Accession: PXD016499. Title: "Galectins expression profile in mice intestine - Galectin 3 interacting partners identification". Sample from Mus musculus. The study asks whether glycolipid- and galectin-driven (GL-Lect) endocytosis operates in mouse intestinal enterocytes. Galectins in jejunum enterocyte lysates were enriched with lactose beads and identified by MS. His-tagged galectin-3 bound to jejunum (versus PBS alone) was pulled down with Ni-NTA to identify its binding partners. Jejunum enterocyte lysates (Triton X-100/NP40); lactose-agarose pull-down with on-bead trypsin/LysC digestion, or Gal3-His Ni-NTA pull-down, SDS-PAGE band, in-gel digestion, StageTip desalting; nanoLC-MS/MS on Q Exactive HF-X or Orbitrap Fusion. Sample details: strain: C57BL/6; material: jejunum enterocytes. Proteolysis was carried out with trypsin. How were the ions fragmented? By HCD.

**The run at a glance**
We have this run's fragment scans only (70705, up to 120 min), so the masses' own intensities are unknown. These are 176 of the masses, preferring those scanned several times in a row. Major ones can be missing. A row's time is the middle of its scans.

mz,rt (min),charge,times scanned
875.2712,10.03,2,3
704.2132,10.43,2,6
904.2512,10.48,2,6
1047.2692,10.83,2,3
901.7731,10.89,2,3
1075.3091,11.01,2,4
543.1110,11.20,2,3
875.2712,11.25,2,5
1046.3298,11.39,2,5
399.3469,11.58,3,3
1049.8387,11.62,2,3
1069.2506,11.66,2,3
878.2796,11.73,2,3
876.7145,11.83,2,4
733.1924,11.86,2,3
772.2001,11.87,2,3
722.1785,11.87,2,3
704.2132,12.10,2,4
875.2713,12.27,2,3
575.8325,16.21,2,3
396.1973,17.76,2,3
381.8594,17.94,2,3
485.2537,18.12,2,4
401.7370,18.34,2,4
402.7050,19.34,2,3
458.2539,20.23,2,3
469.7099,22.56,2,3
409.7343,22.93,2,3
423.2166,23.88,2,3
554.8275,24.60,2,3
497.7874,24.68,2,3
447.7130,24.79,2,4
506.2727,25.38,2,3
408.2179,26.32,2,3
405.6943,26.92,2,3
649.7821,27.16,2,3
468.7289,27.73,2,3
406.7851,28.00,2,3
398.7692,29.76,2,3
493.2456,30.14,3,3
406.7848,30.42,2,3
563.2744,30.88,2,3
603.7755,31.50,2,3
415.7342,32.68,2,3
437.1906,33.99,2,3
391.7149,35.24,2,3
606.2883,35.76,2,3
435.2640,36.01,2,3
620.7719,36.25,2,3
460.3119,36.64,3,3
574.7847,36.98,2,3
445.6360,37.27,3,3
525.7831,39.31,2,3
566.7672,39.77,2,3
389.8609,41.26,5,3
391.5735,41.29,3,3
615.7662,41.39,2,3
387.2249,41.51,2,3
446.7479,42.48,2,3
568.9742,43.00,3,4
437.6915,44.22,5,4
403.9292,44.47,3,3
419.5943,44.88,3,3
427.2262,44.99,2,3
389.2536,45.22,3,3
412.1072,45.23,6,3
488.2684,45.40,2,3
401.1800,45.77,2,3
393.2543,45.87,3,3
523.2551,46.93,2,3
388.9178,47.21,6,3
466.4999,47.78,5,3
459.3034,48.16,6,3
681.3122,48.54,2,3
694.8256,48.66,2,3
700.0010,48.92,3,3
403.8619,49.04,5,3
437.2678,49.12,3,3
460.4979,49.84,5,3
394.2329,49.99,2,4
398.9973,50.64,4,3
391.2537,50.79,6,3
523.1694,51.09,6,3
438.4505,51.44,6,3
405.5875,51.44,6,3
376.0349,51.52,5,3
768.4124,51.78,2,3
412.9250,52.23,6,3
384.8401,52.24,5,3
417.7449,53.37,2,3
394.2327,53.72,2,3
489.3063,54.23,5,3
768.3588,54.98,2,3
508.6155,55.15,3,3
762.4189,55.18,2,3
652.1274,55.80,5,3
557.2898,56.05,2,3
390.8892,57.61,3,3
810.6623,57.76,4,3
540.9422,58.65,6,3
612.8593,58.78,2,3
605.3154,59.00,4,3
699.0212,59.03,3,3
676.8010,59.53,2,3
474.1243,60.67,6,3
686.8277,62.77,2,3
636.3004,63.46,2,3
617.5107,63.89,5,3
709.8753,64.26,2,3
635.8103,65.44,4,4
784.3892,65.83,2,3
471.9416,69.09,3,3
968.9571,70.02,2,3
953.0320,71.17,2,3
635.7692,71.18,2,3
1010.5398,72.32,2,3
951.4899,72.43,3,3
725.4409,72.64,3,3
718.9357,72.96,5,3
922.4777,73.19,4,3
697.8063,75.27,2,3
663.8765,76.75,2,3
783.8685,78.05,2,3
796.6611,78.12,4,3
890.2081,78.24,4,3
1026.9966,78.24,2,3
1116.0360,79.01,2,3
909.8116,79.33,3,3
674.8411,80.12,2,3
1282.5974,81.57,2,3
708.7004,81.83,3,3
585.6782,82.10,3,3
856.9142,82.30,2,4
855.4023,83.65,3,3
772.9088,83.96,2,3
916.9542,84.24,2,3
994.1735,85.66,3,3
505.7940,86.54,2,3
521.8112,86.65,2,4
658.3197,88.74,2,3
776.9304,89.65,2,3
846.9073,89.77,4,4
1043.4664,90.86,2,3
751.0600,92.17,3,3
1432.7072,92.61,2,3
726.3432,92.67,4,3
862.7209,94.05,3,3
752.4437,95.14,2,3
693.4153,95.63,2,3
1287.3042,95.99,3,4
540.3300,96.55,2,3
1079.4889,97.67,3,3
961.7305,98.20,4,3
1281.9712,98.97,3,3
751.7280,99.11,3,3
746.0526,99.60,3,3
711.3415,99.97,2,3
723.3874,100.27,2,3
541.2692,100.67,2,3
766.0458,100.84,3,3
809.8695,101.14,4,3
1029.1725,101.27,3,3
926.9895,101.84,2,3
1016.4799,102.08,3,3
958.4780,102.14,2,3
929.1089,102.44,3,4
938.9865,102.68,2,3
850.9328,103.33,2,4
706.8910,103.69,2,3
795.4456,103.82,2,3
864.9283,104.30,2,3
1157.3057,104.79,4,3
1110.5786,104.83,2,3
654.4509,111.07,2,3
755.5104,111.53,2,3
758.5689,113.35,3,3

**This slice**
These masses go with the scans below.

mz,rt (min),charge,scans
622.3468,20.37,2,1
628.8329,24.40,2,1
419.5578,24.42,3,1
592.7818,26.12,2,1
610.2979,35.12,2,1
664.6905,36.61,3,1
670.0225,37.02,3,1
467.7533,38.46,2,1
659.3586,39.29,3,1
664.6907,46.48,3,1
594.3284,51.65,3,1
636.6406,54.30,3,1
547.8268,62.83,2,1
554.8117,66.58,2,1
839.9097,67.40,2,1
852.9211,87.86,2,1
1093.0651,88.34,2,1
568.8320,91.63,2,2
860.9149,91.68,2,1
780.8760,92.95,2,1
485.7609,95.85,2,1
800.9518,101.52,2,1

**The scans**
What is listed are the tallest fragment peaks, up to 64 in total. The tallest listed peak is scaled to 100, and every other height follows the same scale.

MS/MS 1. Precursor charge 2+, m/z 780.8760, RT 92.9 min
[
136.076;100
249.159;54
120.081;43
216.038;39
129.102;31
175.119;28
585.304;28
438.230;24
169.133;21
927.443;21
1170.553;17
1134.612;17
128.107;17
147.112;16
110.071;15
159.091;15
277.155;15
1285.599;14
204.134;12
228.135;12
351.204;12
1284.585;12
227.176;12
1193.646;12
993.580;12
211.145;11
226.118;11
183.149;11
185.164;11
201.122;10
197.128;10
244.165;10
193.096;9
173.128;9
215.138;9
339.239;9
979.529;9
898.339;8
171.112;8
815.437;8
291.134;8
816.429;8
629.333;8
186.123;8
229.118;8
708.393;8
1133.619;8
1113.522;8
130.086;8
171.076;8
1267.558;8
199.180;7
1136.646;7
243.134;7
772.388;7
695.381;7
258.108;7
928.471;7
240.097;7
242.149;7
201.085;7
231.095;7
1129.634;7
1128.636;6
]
Interpreted peaks: 147.11 is y1+ +K; 204.13 is y2+ +G; 351.20 is y3+ +F; 438.23 is y4+ +S; 585.30 is y5+ +F; 927.44 is y8+ +DNI; 1113.52 is y9+ +W; 1170.55 is y10+ +G; 1284.59 is y11+ +N; 277.16 is b2+ +YL; 129.10 is y1-H2O+; 130.09 is y1-NH3+; 186.12 is y2-H2O+; 1267.56 is y11-NH3+; 249.16 is a2+; 228.14 is internal-LN; 120.08 is imm. F; 136.08 is imm. Y; 159.09 is imm. W; 1285.60 is y11+ isotope
Leading candidate: YLNGWDNIFSFGK (99%)

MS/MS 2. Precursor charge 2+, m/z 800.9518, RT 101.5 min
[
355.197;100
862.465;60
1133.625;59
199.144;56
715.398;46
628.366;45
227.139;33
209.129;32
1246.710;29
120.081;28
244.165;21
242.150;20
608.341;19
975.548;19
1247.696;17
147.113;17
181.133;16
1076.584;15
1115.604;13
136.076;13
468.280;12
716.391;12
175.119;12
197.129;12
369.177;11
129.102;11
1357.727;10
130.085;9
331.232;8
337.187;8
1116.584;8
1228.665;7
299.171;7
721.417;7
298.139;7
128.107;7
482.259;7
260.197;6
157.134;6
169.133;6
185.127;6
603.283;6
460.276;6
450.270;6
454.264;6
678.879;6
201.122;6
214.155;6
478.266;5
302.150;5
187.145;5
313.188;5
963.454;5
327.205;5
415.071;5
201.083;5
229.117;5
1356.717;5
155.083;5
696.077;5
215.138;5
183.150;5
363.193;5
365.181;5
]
Interpreted peaks: 147.11 is y1+ +K; 260.20 is y2+ +L; 331.23 is y3+ +A; 460.28 is y4+ +E; 628.37 is y6+ +PA; 715.40 is y7+ +S; 862.47 is y8+ +F; 975.55 is y9+ +L; 1133.63 is y11+ +GT; 1246.71 is y12+ +L; 227.14 is b2+ +(+42.01)-AL; 355.20 is b3+ +Q; 468.28 is b4+ +L; 129.10 is y1-H2O+; 130.09 is y1-NH3+; 1115.60 is y11-H2O+; 1116.58 is y11-NH3+; 1357.73 is y13-NH3+; 678.88 is y13-H2O++; 209.13 is b2-H2O+; 337.19 is b3-H2O+; 450.27 is b4-H2O+; 608.34 is b6-H2O+; 721.42 is b7-H2O+; 199.14 is a2+; 327.21 is a3+; 157.13 is internal-AL-CO; 185.13 is internal-AL; 187.15 is internal-TL-CO; 197.13 is internal-TL-H2O; 214.16 is internal-LQ-CO; 215.14 is internal-TL; 242.15 is internal-LQ; 298.14 is internal-PAE; 299.17 is internal-QLG; 369.18 is internal-PAEA; 482.26 is internal-PAEAL; 120.08 is imm. F
Leading candidate: (+42.01)-ALQLGTLFSPAEALK (65%)

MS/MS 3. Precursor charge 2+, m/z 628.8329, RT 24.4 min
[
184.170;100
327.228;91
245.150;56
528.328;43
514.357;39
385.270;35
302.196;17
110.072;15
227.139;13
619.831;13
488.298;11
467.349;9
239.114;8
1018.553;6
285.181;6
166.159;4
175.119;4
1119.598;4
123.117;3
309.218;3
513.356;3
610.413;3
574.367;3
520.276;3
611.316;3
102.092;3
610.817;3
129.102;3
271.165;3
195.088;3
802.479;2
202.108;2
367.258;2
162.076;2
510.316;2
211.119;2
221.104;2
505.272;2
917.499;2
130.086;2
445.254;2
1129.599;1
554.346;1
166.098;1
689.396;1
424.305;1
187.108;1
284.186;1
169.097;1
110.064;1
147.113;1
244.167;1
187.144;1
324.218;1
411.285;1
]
Interpreted peaks: 175.12 is y1+ +R; 574.37 is y5+; 689.40 is y6+ +D; 802.48 is y7+ +L; 917.50 is y8+ +D; 1018.55 is y9+ +T; 1119.60 is y10+ +T; 239.11 is b2+ +HT; 221.10 is b2-H2O+; 211.12 is a2+; 619.83 is precursor-H2O++; 110.07 is imm. H
Leading candidate: HTTDLDASKIR (90%)

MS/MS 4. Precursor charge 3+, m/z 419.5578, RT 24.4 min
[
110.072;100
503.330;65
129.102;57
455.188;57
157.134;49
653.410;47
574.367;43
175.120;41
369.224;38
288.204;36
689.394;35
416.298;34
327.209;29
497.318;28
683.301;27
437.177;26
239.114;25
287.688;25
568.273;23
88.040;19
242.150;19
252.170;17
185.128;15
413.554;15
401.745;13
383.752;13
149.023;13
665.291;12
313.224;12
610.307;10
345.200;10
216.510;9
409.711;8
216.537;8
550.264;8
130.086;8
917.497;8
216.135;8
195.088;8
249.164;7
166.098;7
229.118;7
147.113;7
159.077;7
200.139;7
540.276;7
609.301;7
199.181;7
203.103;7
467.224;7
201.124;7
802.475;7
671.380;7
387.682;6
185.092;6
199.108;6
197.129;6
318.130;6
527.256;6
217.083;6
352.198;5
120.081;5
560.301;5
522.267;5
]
The same neutral mass as scan 3, in a different charge state and at about the same time. Recurring here: that scan's b2+, y1+, y5+, y6+, y7+ and y8+.
Interpreted peaks: 175.12 is y1+ +R; 288.20 is y2+ +I; 416.30 is y3+ +K; 503.33 is y4+ +S; 252.17 is y4++; 574.37 is y5+ +A; 287.69 is y5++; 689.39 is y6+ +D; 345.20 is y6++; 802.48 is y7+ +L; 401.75 is y7++; 917.50 is y8+ +D; 560.30 is y10++ +TT; 239.11 is b2+ +HT; 455.19 is b4+ +TD; 568.27 is b5+ +L; 683.30 is b6+ +D; 200.14 is y3-NH3++; 671.38 is y6-H2O+; 437.18 is b4-H2O+; 550.26 is b5-H2O+; 665.29 is b6-H2O+; 540.28 is a5+; 413.55 is precursor-H2O+++; 159.08 is internal-AS; 185.09 is internal-TT-H2O; 201.12 is internal-DL-CO; 203.10 is internal-TT; 216.14 is internal-SK; 217.08 is internal-TD; 229.12 is internal-DL; 318.13 is internal-TTD; 88.04 is imm. D; 110.07 is imm. H
Leading candidate: HTTDLDASKIR (99%)

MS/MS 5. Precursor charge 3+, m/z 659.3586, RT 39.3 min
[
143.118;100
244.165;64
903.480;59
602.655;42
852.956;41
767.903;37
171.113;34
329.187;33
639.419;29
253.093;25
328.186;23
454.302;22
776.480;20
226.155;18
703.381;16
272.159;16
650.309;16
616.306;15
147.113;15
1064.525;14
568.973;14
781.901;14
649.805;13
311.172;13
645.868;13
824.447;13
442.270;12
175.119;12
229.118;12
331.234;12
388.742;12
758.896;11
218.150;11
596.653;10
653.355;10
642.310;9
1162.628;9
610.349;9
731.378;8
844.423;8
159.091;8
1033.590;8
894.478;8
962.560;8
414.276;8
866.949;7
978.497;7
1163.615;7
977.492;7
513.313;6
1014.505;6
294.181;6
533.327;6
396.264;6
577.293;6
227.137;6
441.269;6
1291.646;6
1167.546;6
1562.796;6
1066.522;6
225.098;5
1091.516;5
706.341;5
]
Interpreted peaks: 147.11 is y1+ +K; 244.17 is y2+ +P; 454.30 is y4+ +PL; 639.42 is y6+ +GK; 776.48 is y7+ +H; 388.74 is y7++; 962.56 is y8+ +W; 1033.59 is y9+ +A; 1162.63 is y10+ +E; 645.87 is y11++ +K; 703.38 is y12++ +D; 767.90 is y13++ +E; 824.45 is y14++ +I; 852.96 is y15++ +G; 568.97 is y15+++; 903.48 is y16++ +T; 602.66 is y16+++; 171.11 is b2+ +GI; 272.16 is b3+ +T; 329.19 is b4+ +G; 442.27 is b5+ +I; 1014.51 is b10+; 866.95 is b16++; 226.16 is y2-H2O+; 227.14 is y2-NH3+; 758.90 is y13-H2O++; 894.48 is y16-H2O++; 311.17 is b4-H2O+; 143.12 is a2+; 653.36 is precursor-H2O+++; 159.09 is imm. W
Leading candidate: GITGIEDKEAWHGKPLPK (99%)

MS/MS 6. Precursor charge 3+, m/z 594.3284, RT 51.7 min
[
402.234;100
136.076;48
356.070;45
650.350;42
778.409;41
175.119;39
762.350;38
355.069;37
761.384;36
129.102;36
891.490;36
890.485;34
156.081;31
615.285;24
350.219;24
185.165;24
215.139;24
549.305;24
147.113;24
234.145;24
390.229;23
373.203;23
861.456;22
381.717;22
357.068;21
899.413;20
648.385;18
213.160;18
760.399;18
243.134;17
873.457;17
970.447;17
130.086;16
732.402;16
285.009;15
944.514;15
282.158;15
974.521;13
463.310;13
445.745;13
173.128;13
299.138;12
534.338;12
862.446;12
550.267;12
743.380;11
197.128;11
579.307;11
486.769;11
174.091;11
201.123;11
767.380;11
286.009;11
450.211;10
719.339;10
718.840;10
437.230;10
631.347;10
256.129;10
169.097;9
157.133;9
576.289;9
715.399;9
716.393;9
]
Interpreted peaks: 147.11 is y1+ +K; 234.15 is y2+ +S; 402.23 is y4+ +PA; 549.31 is y5+ +F; 650.35 is y6+ +T; 778.41 is y7+ +Q; 891.49 is y8+ +L; 213.16 is b2+ +VL; 350.22 is b3+ +H; 534.34 is b5+ +LA; 648.39 is b6+ +N; 381.72 is b7++ +N; 890.49 is b8+ +Q; 445.75 is b8++; 129.10 is y1-H2O+; 130.09 is y1-NH3+; 760.40 is y7-H2O+; 761.38 is y7-NH3+; 373.20 is b7-NH3++; 873.46 is b8-NH3+; 437.23 is b8-NH3++; 185.17 is a2+; 169.10 is internal-PA; 256.13 is internal-PAS
Leading candidate: VLHLANNQLQTFPASK (99%)

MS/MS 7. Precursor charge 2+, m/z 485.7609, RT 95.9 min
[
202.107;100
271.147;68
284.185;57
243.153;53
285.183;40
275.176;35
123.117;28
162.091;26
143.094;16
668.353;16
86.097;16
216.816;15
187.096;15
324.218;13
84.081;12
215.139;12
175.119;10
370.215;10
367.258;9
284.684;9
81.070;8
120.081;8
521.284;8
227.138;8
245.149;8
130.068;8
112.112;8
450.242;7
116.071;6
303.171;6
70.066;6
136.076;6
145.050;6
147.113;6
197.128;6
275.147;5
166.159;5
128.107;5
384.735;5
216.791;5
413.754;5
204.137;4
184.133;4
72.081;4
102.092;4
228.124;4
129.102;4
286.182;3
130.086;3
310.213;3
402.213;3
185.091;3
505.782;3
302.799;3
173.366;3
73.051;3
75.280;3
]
Interpreted peaks: 175.12 is y1+ +R; 668.35 is y6+; 303.17 is b2+ +(+26.02)-LY; 450.24 is b3+ +F; 521.28 is b4+ +A; 112.11 is a1+; 275.18 is a2+; 86.10 is imm. L/I; 120.08 is imm. F; 136.08 is imm. Y
Leading candidate: (+26.02)-LYFAGFAR (35%)

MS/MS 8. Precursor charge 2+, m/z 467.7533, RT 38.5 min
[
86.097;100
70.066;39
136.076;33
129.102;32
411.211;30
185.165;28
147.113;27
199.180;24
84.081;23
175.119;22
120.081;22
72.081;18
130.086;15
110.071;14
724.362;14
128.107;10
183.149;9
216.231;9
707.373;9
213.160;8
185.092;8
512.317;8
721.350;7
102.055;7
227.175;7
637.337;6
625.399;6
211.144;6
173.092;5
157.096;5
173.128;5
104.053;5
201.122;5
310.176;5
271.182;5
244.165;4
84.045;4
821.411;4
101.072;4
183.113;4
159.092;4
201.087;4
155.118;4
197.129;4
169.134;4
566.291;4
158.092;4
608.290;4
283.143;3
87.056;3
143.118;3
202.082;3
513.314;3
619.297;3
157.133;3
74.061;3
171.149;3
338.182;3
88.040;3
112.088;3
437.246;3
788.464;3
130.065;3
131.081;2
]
Interpreted peaks: 175.12 is y1+ +R; 338.18 is y2+ +Y; 437.25 is y3+ +V; 566.29 is y4+ +E; 637.34 is y5+ +A; 724.36 is y6+ +S; 821.41 is y7+ +P; 411.21 is y7++; 211.14 is b2+ +LP; 158.09 is y1-NH3+; 183.15 is a2+; 157.10 is internal-PS-CO; 173.09 is internal-AE-CO; 185.09 is internal-PS; 201.09 is internal-AE; 70.07 is imm. P; 72.08 is imm. V; 84.05 is imm. E-H2O; 86.10 is imm. L/I; 102.06 is imm. E; 112.09 is imm. R-NH3; 136.08 is imm. Y
Leading candidate: LPSAEVYR (99%)

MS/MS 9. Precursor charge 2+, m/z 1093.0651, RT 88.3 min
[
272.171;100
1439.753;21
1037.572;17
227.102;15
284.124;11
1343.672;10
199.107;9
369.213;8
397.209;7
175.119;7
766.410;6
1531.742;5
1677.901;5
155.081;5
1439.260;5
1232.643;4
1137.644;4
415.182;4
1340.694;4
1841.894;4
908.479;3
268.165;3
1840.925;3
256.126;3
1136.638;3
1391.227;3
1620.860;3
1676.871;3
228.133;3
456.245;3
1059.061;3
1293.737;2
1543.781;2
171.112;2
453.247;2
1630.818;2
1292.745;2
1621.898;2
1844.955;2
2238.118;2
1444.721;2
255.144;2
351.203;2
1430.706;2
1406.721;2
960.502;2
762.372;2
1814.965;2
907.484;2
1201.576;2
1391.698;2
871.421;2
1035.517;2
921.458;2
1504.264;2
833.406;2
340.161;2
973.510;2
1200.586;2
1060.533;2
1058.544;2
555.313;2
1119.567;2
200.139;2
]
Interpreted peaks: 175.12 is y1+ +R; 1060.53 is y10+; 1343.67 is y12+ +PW; 1444.72 is y13+ +T; 1531.74 is y14+ +S; 1630.82 is y15+ +V; 228.13 is b2+ +NI; 456.25 is b4+ +ID; 555.31 is b5+ +V; 200.14 is a2+
Leading candidate: NIIDVVSTPWTVESGGNQLR (90%)

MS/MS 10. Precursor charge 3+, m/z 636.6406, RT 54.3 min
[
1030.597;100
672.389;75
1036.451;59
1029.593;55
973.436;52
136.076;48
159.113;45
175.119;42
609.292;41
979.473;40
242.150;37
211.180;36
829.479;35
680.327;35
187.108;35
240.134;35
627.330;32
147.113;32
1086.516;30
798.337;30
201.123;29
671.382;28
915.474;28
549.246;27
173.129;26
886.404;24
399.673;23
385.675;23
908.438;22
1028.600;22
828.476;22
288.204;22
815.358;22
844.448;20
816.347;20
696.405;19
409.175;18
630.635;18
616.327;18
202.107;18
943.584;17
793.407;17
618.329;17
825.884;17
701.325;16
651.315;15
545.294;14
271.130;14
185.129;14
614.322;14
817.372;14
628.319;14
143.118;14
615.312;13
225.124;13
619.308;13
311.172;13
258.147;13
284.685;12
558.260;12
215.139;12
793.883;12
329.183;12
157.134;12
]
Interpreted peaks: 147.11 is y1+ +K; 409.18 is y3+ +M(+15.99)D; 609.29 is y5+ +SL; 680.33 is y6+ +A; 793.41 is y7+ +L; 908.44 is y8+ +D; 979.47 is y9+ +A; 615.31 is y11++ +HL; 825.88 is y14++ +EEY; 258.15 is b2+ +EK; 816.35 is b6+; 558.26 is b9++ +LAD; 545.29 is y5-CH4SO+; 616.33 is y6-CH4SO+; 915.47 is y9-CH4SO+; 793.88 is y14-CH4SO++; 817.37 is y14-NH3++; 240.13 is b2-H2O+; 798.34 is b6-H2O+; 399.67 is b6-H2O++; 549.25 is b9-H2O++; 630.64 is precursor-H2O+++; 136.08 is imm. Y
Leading candidate: EKEEYHLADLASLM(+15.99)DK (99%)

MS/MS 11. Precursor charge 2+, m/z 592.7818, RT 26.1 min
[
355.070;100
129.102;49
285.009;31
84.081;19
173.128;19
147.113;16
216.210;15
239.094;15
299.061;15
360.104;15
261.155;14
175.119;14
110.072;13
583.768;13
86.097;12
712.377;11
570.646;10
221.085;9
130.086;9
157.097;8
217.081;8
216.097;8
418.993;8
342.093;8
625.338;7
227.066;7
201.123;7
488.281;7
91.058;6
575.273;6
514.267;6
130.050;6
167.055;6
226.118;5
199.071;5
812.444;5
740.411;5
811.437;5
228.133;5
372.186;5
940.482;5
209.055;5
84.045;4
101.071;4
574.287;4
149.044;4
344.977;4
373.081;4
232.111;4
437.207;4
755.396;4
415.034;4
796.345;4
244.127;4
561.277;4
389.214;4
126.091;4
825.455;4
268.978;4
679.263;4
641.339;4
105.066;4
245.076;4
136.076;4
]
Interpreted peaks: 147.11 is y1+ +K; 261.16 is y2+ +N; 389.21 is y3+ +Q; 488.28 is y4+ +V; 625.34 is y5+ +H; 712.38 is y6+ +S; 825.46 is y7+ +L; 940.48 is y8+ +D; 514.27 is y9++ +S; 245.08 is b2+ +(+27.99)-ES; 360.10 is b3+ +D; 796.35 is b7+; 129.10 is y1-H2O+; 130.09 is y1-NH3+; 244.13 is y2-NH3+; 372.19 is y3-NH3+; 227.07 is b2-H2O+; 342.09 is b3-H2O+; 679.26 is b6-H2O+; 130.05 is a1+; 217.08 is a2+; 583.77 is precursor-H2O++; 84.05 is imm. E-H2O; 84.08 is imm. K-NH3; 86.10 is imm. L/I; 101.07 is imm. Q; 110.07 is imm. H
Leading candidate: (+27.99)-ESDLSHVQNK (60%); or ES(+27.99)DLSHVQNK (25%)

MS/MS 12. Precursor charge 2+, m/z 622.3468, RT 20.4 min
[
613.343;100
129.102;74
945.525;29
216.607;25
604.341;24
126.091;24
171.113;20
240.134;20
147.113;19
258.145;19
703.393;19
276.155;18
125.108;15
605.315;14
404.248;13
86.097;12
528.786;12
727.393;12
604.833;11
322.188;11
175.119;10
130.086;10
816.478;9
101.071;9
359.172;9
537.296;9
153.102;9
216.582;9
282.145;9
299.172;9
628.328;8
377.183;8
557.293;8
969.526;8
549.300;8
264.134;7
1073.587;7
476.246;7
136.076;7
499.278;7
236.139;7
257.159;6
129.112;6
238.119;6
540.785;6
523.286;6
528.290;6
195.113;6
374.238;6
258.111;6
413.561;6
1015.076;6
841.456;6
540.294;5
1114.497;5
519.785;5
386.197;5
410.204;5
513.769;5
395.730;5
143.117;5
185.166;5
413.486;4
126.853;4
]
Interpreted peaks: 147.11 is y1+ +K; 276.16 is y2+ +E; 404.25 is y3+ +K; 703.39 is y6+ +VAE; 816.48 is y7+ +I; 945.53 is y8+ +E; 1073.59 is y9+ +Q; 537.30 is y9++; 171.11 is b1+ +(+42.01)-K; 299.17 is b2+ +Q; 549.30 is b9++; 129.10 is y1-H2O+; 130.09 is y1-NH3+; 258.15 is y2-H2O+; 528.29 is y9-H2O++; 528.79 is y9-NH3++; 282.15 is b2-NH3+; 410.20 is b3-H2O+; 523.29 is b4-H2O+; 540.29 is b9-H2O++; 540.79 is b9-NH3++; 143.12 is a1+; 613.34 is precursor-H2O++; 258.11 is internal-QE; 86.10 is imm. L/I; 101.07 is imm. Q
Leading candidate: (+42.01)-KQEIVAEKEK (90%)

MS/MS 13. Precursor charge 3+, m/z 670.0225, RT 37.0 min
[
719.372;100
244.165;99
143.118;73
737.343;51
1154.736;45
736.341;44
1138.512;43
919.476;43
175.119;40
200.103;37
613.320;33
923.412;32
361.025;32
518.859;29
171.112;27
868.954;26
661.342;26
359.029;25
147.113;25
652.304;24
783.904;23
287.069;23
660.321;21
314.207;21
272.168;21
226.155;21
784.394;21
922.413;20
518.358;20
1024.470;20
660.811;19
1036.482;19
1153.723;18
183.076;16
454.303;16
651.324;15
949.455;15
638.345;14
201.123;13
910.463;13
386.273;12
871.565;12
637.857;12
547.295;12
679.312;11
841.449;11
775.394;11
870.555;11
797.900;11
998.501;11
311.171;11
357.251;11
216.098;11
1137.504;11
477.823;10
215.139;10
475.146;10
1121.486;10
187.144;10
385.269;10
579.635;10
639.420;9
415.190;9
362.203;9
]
Compared with scan 5, the neutral mass is about 31.99 Da heavier. Shared peaks include scan 5's b2+, y1+, y2+, y4+ and y6+. Moved by the same mass, divided by the ion's charge: scan 5's y12++ to 719.37, y13++ to 783.90, y15++ to 868.95, y15+++ to 579.64, y16++ to 919.48.
Interpreted peaks: 147.11 is y1+ +K; 244.17 is y2+ +P; 357.25 is y3+ +L; 454.30 is y4+ +P; 639.42 is y6+ +GK; 719.37 is y12++; 783.90 is y13++ +E; 868.95 is y15++ +GI; 579.64 is y15+++; 919.48 is y16++ +T; 613.32 is y16+++; 171.11 is b2+ +GI; 226.16 is y2-H2O+; 775.39 is y13-NH3++; 910.46 is y16-H2O++; 311.17 is b4-H2O+; 143.12 is a2+
Leading candidate: GITGIEDKEAW(+31.99)HGKPLPK (80%)

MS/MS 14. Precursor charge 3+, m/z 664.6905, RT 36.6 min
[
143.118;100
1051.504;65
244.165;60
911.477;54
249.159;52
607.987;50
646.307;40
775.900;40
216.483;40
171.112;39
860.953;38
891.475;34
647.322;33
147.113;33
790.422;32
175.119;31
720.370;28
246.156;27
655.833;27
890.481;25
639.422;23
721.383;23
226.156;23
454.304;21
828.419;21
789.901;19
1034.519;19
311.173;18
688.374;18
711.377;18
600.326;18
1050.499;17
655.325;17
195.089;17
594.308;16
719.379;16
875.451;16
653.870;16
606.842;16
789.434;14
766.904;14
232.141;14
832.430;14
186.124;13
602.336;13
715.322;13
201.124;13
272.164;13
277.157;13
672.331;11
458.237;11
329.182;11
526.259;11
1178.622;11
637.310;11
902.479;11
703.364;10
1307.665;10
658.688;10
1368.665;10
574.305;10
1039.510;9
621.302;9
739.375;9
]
Interpreted peaks: 147.11 is y1+ +K; 244.17 is y2+ +P; 454.30 is y4+ +PL; 639.42 is y6+ +GK; 1178.62 is y10+; 653.87 is y11++ +K; 711.38 is y12++ +D; 775.90 is y13++ +E; 832.43 is y14++ +I; 860.95 is y15++ +G; 574.31 is y15+++; 911.48 is y16++ +T; 607.99 is y16+++; 171.11 is b2+ +GI; 272.16 is b3+ +T; 329.18 is b4+ +G; 226.16 is y2-H2O+; 766.90 is y13-H2O++; 902.48 is y16-H2O++; 311.17 is b4-H2O+; 143.12 is a2+; 658.69 is precursor-H2O+++
Leading candidate: GITGIEDKEAW(+15.99)HGKPLPK (45%); or GITGIEDKEAWH(+15.99)GKPLPK (25%)

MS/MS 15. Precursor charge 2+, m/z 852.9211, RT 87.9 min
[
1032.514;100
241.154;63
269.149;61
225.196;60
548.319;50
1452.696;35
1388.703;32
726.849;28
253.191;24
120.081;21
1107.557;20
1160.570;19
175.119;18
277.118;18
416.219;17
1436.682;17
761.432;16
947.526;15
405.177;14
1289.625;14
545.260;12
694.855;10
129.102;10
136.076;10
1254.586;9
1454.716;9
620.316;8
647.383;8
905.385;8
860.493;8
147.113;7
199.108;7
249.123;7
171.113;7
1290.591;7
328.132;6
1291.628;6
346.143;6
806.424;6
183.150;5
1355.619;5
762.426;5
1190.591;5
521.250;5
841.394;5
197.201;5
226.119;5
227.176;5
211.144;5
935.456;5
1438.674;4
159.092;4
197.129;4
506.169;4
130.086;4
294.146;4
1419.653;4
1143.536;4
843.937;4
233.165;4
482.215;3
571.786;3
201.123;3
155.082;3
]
Interpreted peaks: 175.12 is y1+ +R; 521.25 is y4+ +NTM; 620.32 is y5+ +V; 806.42 is y7+ +SV; 935.46 is y8+ +E; 1032.51 is y9+ +P; 1160.57 is y10+ +Q; 1289.63 is y11+ +E; 1436.68 is y12+ +F; 269.15 is b2+ +(+26.02)-EI; 416.22 is b3+ +F; 545.26 is b4+ +E; 1143.54 is y10-NH3+; 571.79 is y10-H2O++; 1419.65 is y12-NH3+; 241.15 is a2+; 226.12 is internal-QP; 249.12 is internal-FE-CO; 277.12 is internal-FE; 405.18 is internal-FEQ; 120.08 is imm. F
Leading candidate: (+26.02)-EIFEQPESVVNTMR (90%)

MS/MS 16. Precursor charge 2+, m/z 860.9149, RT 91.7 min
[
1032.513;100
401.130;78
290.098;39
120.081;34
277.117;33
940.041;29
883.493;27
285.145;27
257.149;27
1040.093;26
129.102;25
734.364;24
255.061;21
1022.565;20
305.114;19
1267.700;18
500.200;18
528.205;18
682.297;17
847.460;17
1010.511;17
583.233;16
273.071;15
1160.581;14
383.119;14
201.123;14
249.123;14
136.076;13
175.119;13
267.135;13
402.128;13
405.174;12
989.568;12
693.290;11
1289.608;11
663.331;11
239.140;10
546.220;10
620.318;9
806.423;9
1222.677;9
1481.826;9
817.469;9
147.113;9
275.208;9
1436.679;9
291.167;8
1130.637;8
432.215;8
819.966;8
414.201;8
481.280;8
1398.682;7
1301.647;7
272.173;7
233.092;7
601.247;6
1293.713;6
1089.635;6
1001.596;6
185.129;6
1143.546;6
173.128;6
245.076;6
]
Against scan 15, this peptide measures about 15.99 Da heavier. Shared peaks include that scan's y1+, y5+, y7+, y9+, y10+, y11+ and y12+. Moved by the same mass: that scan's b2+ to 285.15, b3+ to 432.22.
Interpreted peaks: 175.12 is y1+ +R; 620.32 is y5+; 806.42 is y7+ +SV; 1032.51 is y9+ +PE; 1160.58 is y10+ +Q; 1289.61 is y11+ +E; 1436.68 is y12+ +F; 285.15 is b2+ +(+42.01)-EI; 432.22 is b3+ +F; 1143.55 is y10-NH3+; 267.14 is b2-H2O+; 414.20 is b3-H2O+; 257.15 is a2+; 405.17 is internal-FEQ; 120.08 is imm. F
Leading candidate: (+42.01)-EIFEQPESVVNTMR (60%)

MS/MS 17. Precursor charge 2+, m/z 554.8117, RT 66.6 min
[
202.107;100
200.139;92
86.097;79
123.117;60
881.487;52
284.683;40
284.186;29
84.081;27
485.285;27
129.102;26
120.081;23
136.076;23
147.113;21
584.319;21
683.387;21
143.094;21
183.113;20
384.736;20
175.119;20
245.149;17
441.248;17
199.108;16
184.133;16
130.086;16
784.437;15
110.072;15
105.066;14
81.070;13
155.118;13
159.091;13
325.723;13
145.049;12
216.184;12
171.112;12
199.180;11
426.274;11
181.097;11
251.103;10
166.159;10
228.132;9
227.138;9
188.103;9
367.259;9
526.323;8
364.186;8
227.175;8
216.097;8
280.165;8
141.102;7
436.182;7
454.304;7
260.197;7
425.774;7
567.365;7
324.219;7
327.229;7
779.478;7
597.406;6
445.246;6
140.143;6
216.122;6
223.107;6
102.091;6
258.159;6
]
Interpreted peaks: 175.12 is y1+ +R; 584.32 is y4+ +FVY; 683.39 is y5+ +V; 784.44 is y6+ +T; 881.49 is y7+ +P; 441.25 is y7++; 228.13 is b2+ +NL; 200.14 is a2+; 445.25 is internal-PTVF; 86.10 is imm. L/I; 120.08 is imm. F; 136.08 is imm. Y
Leading candidate: NLPTVFVYR (99%)

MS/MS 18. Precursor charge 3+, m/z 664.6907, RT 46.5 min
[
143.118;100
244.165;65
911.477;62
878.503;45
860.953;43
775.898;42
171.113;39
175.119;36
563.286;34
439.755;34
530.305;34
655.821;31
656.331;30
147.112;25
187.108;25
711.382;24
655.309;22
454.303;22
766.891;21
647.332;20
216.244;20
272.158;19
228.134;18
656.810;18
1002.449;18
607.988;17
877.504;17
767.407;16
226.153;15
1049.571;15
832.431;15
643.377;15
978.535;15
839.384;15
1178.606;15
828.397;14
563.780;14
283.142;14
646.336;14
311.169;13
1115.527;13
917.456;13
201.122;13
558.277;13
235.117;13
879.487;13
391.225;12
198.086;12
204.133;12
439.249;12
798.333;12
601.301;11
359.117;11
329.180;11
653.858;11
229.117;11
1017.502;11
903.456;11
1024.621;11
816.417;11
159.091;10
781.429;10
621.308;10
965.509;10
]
Interpreted peaks: 147.11 is y1+ +K; 244.17 is y2+ +P; 454.30 is y4+ +PL; 978.54 is y8+; 1049.57 is y9+ +A; 653.86 is y11++ +KE; 711.38 is y12++ +D; 775.90 is y13++ +E; 832.43 is y14++ +I; 860.95 is y15++ +G; 911.48 is y16++ +T; 607.99 is y16+++; 171.11 is b2+ +GI; 272.16 is b3+ +T; 329.18 is b4+ +G; 226.15 is y2-H2O+; 766.89 is y13-H2O++; 311.17 is b4-H2O+; 143.12 is a2+; 159.09 is imm. W
Leading candidate: GITGIEDKEAW(+15.99)HGKPLPK (50%); or GITGIEDKEAWH(+15.99)GKPLPK (25%)

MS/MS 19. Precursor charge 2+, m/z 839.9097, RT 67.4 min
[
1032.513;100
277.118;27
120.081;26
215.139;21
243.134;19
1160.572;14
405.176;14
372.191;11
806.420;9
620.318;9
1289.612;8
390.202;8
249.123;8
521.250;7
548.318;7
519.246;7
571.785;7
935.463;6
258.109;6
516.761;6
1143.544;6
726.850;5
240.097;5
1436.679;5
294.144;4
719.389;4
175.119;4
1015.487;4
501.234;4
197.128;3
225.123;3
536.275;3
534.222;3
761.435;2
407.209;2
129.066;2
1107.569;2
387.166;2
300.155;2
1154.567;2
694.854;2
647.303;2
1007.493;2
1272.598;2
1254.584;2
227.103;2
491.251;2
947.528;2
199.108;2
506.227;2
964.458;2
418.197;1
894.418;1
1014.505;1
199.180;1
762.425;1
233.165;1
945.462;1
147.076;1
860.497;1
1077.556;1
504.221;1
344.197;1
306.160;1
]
Against scan 15, this peptide measures about 26.02 Da lighter. Shared peaks include scan 15's y4+, y5+, y7+, y8+, y9+, y10+, y11+ and y12+. Shifted by that mass: that scan's b2+ to 243.13, b3+ to 390.20, b4+ to 519.25.
Interpreted peaks: 175.12 is y1+ +R; 306.16 is y2+ +M; 407.21 is y3+ +T; 521.25 is y4+ +N; 620.32 is y5+ +V; 719.39 is y6+ +V; 806.42 is y7+ +S; 935.46 is y8+ +E; 1032.51 is y9+ +P; 516.76 is y9++; 1160.57 is y10+ +Q; 1289.61 is y11+ +E; 1436.68 is y12+ +F; 243.13 is b2+ +EI; 390.20 is b3+ +F; 519.25 is b4+ +E; 647.30 is b5+ +Q; 504.22 is y4-NH3+; 1014.51 is y9-H2O+; 1015.49 is y9-NH3+; 1143.54 is y10-NH3+; 571.79 is y10-H2O++; 225.12 is b2-H2O+; 372.19 is b3-H2O+; 501.23 is b4-H2O+; 215.14 is a2+; 491.25 is a4+; 199.11 is internal-PE-CO; 227.10 is internal-PE; 240.10 is internal-EQ-H2O; 249.12 is internal-FE-CO; 258.11 is internal-EQ; 277.12 is internal-FE; 387.17 is internal-FEQ-H2O; 405.18 is internal-FEQ; 120.08 is imm. F
Leading candidate: EIFEQPESVVNTMR (99%)

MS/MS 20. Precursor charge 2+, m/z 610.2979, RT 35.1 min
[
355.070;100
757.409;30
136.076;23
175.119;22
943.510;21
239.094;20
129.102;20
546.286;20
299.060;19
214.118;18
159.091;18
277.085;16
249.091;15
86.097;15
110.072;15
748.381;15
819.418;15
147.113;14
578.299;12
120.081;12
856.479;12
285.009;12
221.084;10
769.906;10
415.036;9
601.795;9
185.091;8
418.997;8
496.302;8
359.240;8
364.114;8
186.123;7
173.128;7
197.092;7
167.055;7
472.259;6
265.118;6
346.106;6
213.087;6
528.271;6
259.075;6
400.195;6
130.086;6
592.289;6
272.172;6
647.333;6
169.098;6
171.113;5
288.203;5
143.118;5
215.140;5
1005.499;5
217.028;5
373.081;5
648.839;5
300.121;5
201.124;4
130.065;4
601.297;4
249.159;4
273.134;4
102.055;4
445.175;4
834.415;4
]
Interpreted peaks: 175.12 is y1+ +R; 288.20 is y2+ +I; 359.24 is y3+ +A; 496.30 is y4+ +H; 757.41 is y6+ +FN; 856.48 is y7+ +V; 943.51 is y8+ +S; 472.26 is y8++; 277.09 is b2+ +M(+15.99)E; 364.11 is b3+ +S; 528.27 is y9-NH3++; 213.09 is b2-CH4SO+; 259.08 is b2-H2O+; 300.12 is b3-CH4SO+; 346.11 is b3-H2O+; 445.18 is b4-H2O+; 249.09 is a2+; 578.30 is precursor-CH4SO++; 601.30 is precursor-H2O++; 86.10 is imm. L/I; 102.06 is imm. E; 110.07 is imm. H; 120.08 is imm. F
Leading candidate: M(+15.99)ESVFNHAIR (99%)

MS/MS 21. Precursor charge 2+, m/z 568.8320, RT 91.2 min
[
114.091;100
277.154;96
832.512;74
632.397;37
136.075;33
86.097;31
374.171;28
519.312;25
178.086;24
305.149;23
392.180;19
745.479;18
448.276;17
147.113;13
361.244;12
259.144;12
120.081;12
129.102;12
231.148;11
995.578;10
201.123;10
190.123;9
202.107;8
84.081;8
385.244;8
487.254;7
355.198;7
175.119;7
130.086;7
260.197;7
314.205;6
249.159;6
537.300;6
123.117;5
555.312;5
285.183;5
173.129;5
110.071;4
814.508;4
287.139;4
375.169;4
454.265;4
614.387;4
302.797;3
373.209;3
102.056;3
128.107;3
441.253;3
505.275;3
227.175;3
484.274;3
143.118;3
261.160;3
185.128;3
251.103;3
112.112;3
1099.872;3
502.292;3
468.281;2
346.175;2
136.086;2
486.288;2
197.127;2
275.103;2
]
Interpreted peaks: 147.11 is y1+ +K; 260.20 is y2+ +L; 361.24 is y3+ +T; 448.28 is y4+ +S; 519.31 is y5+ +A; 632.40 is y6+ +L; 745.48 is y7+ +I; 832.51 is y8+ +S; 995.58 is y9+ +Y; 305.15 is b2+ +(+42.01)-VY; 392.18 is b3+ +S; 129.10 is y1-H2O+; 130.09 is y1-NH3+; 614.39 is y6-H2O+; 814.51 is y8-H2O+; 287.14 is b2-H2O+; 374.17 is b3-H2O+; 487.25 is b4-H2O+; 114.09 is a1+; 277.15 is a2+; 173.13 is internal-SI-CO; 185.13 is internal-LA; 201.12 is internal-SI; 227.18 is internal-IL; 251.10 is internal-YS; 314.21 is internal-SIL; 373.21 is internal-LAST; 385.24 is internal-SILA; 84.08 is imm. K-NH3; 86.10 is imm. L/I; 136.08 is imm. Y
Leading candidate: (+42.01)-VYSILASTLK (80%)

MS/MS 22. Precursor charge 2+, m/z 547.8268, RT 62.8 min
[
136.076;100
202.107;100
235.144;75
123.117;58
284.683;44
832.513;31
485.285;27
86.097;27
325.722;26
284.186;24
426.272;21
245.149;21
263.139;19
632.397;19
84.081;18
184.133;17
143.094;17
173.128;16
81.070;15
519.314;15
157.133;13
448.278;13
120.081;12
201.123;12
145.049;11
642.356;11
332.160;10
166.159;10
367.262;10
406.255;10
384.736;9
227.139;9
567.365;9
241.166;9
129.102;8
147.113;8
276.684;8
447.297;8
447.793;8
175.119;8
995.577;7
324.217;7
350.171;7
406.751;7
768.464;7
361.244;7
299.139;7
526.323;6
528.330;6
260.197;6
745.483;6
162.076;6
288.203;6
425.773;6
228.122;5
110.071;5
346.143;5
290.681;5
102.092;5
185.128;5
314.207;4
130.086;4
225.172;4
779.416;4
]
Interpreted peaks: 147.11 is y1+ +K; 260.20 is y2+ +L; 361.24 is y3+ +T; 448.28 is y4+ +S; 519.31 is y5+ +A; 632.40 is y6+ +L; 745.48 is y7+ +I; 832.51 is y8+ +S; 995.58 is y9+ +Y; 263.14 is b2+ +VY; 350.17 is b3+ +S; 129.10 is y1-H2O+; 130.09 is y1-NH3+; 332.16 is b3-H2O+; 235.14 is a2+; 314.21 is internal-SIL; 84.08 is imm. K-NH3; 86.10 is imm. L/I; 136.08 is imm. Y
Leading candidate: VYSILASTLK (99%)

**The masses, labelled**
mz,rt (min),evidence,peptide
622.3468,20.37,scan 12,(+42.01)-KQEIVAEKEK
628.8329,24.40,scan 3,HTTDLDASKIR
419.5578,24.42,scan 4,HTTDLDASKIR
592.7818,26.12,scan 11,(+27.99)-ESDLSHVQNK (site uncertain)
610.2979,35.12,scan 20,M(+15.99)ESVFNHAIR
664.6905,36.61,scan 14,GITGIEDKEAW(+15.99)HGKPLPK (only a guess)
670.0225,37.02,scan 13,GITGIEDKEAW(+31.99)HGKPLPK (uncertain)
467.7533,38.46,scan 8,LPSAEVYR
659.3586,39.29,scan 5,GITGIEDKEAWHGKPLPK
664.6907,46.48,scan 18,GITGIEDKEAW(+15.99)HGKPLPK (only a guess)
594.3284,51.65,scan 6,VLHLANNQLQTFPASK
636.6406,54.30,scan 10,EKEEYHLADLASLM(+15.99)DK
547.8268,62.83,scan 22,VYSILASTLK
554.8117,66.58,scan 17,NLPTVFVYR
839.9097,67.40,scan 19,EIFEQPESVVNTMR
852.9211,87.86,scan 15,(+26.02)-EIFEQPESVVNTMR
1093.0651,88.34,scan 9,NIIDVVSTPWTVESGGNQLR
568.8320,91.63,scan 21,(+42.01)-VYSILASTLK (uncertain)
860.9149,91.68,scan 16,(+42.01)-EIFEQPESVVNTMR (uncertain)
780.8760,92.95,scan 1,YLNGWDNIFSFGK
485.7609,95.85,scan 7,(+26.02)-LYFAGFAR (only a guess)
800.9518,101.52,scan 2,(+42.01)-ALQLGTLFSPAEALK (uncertain)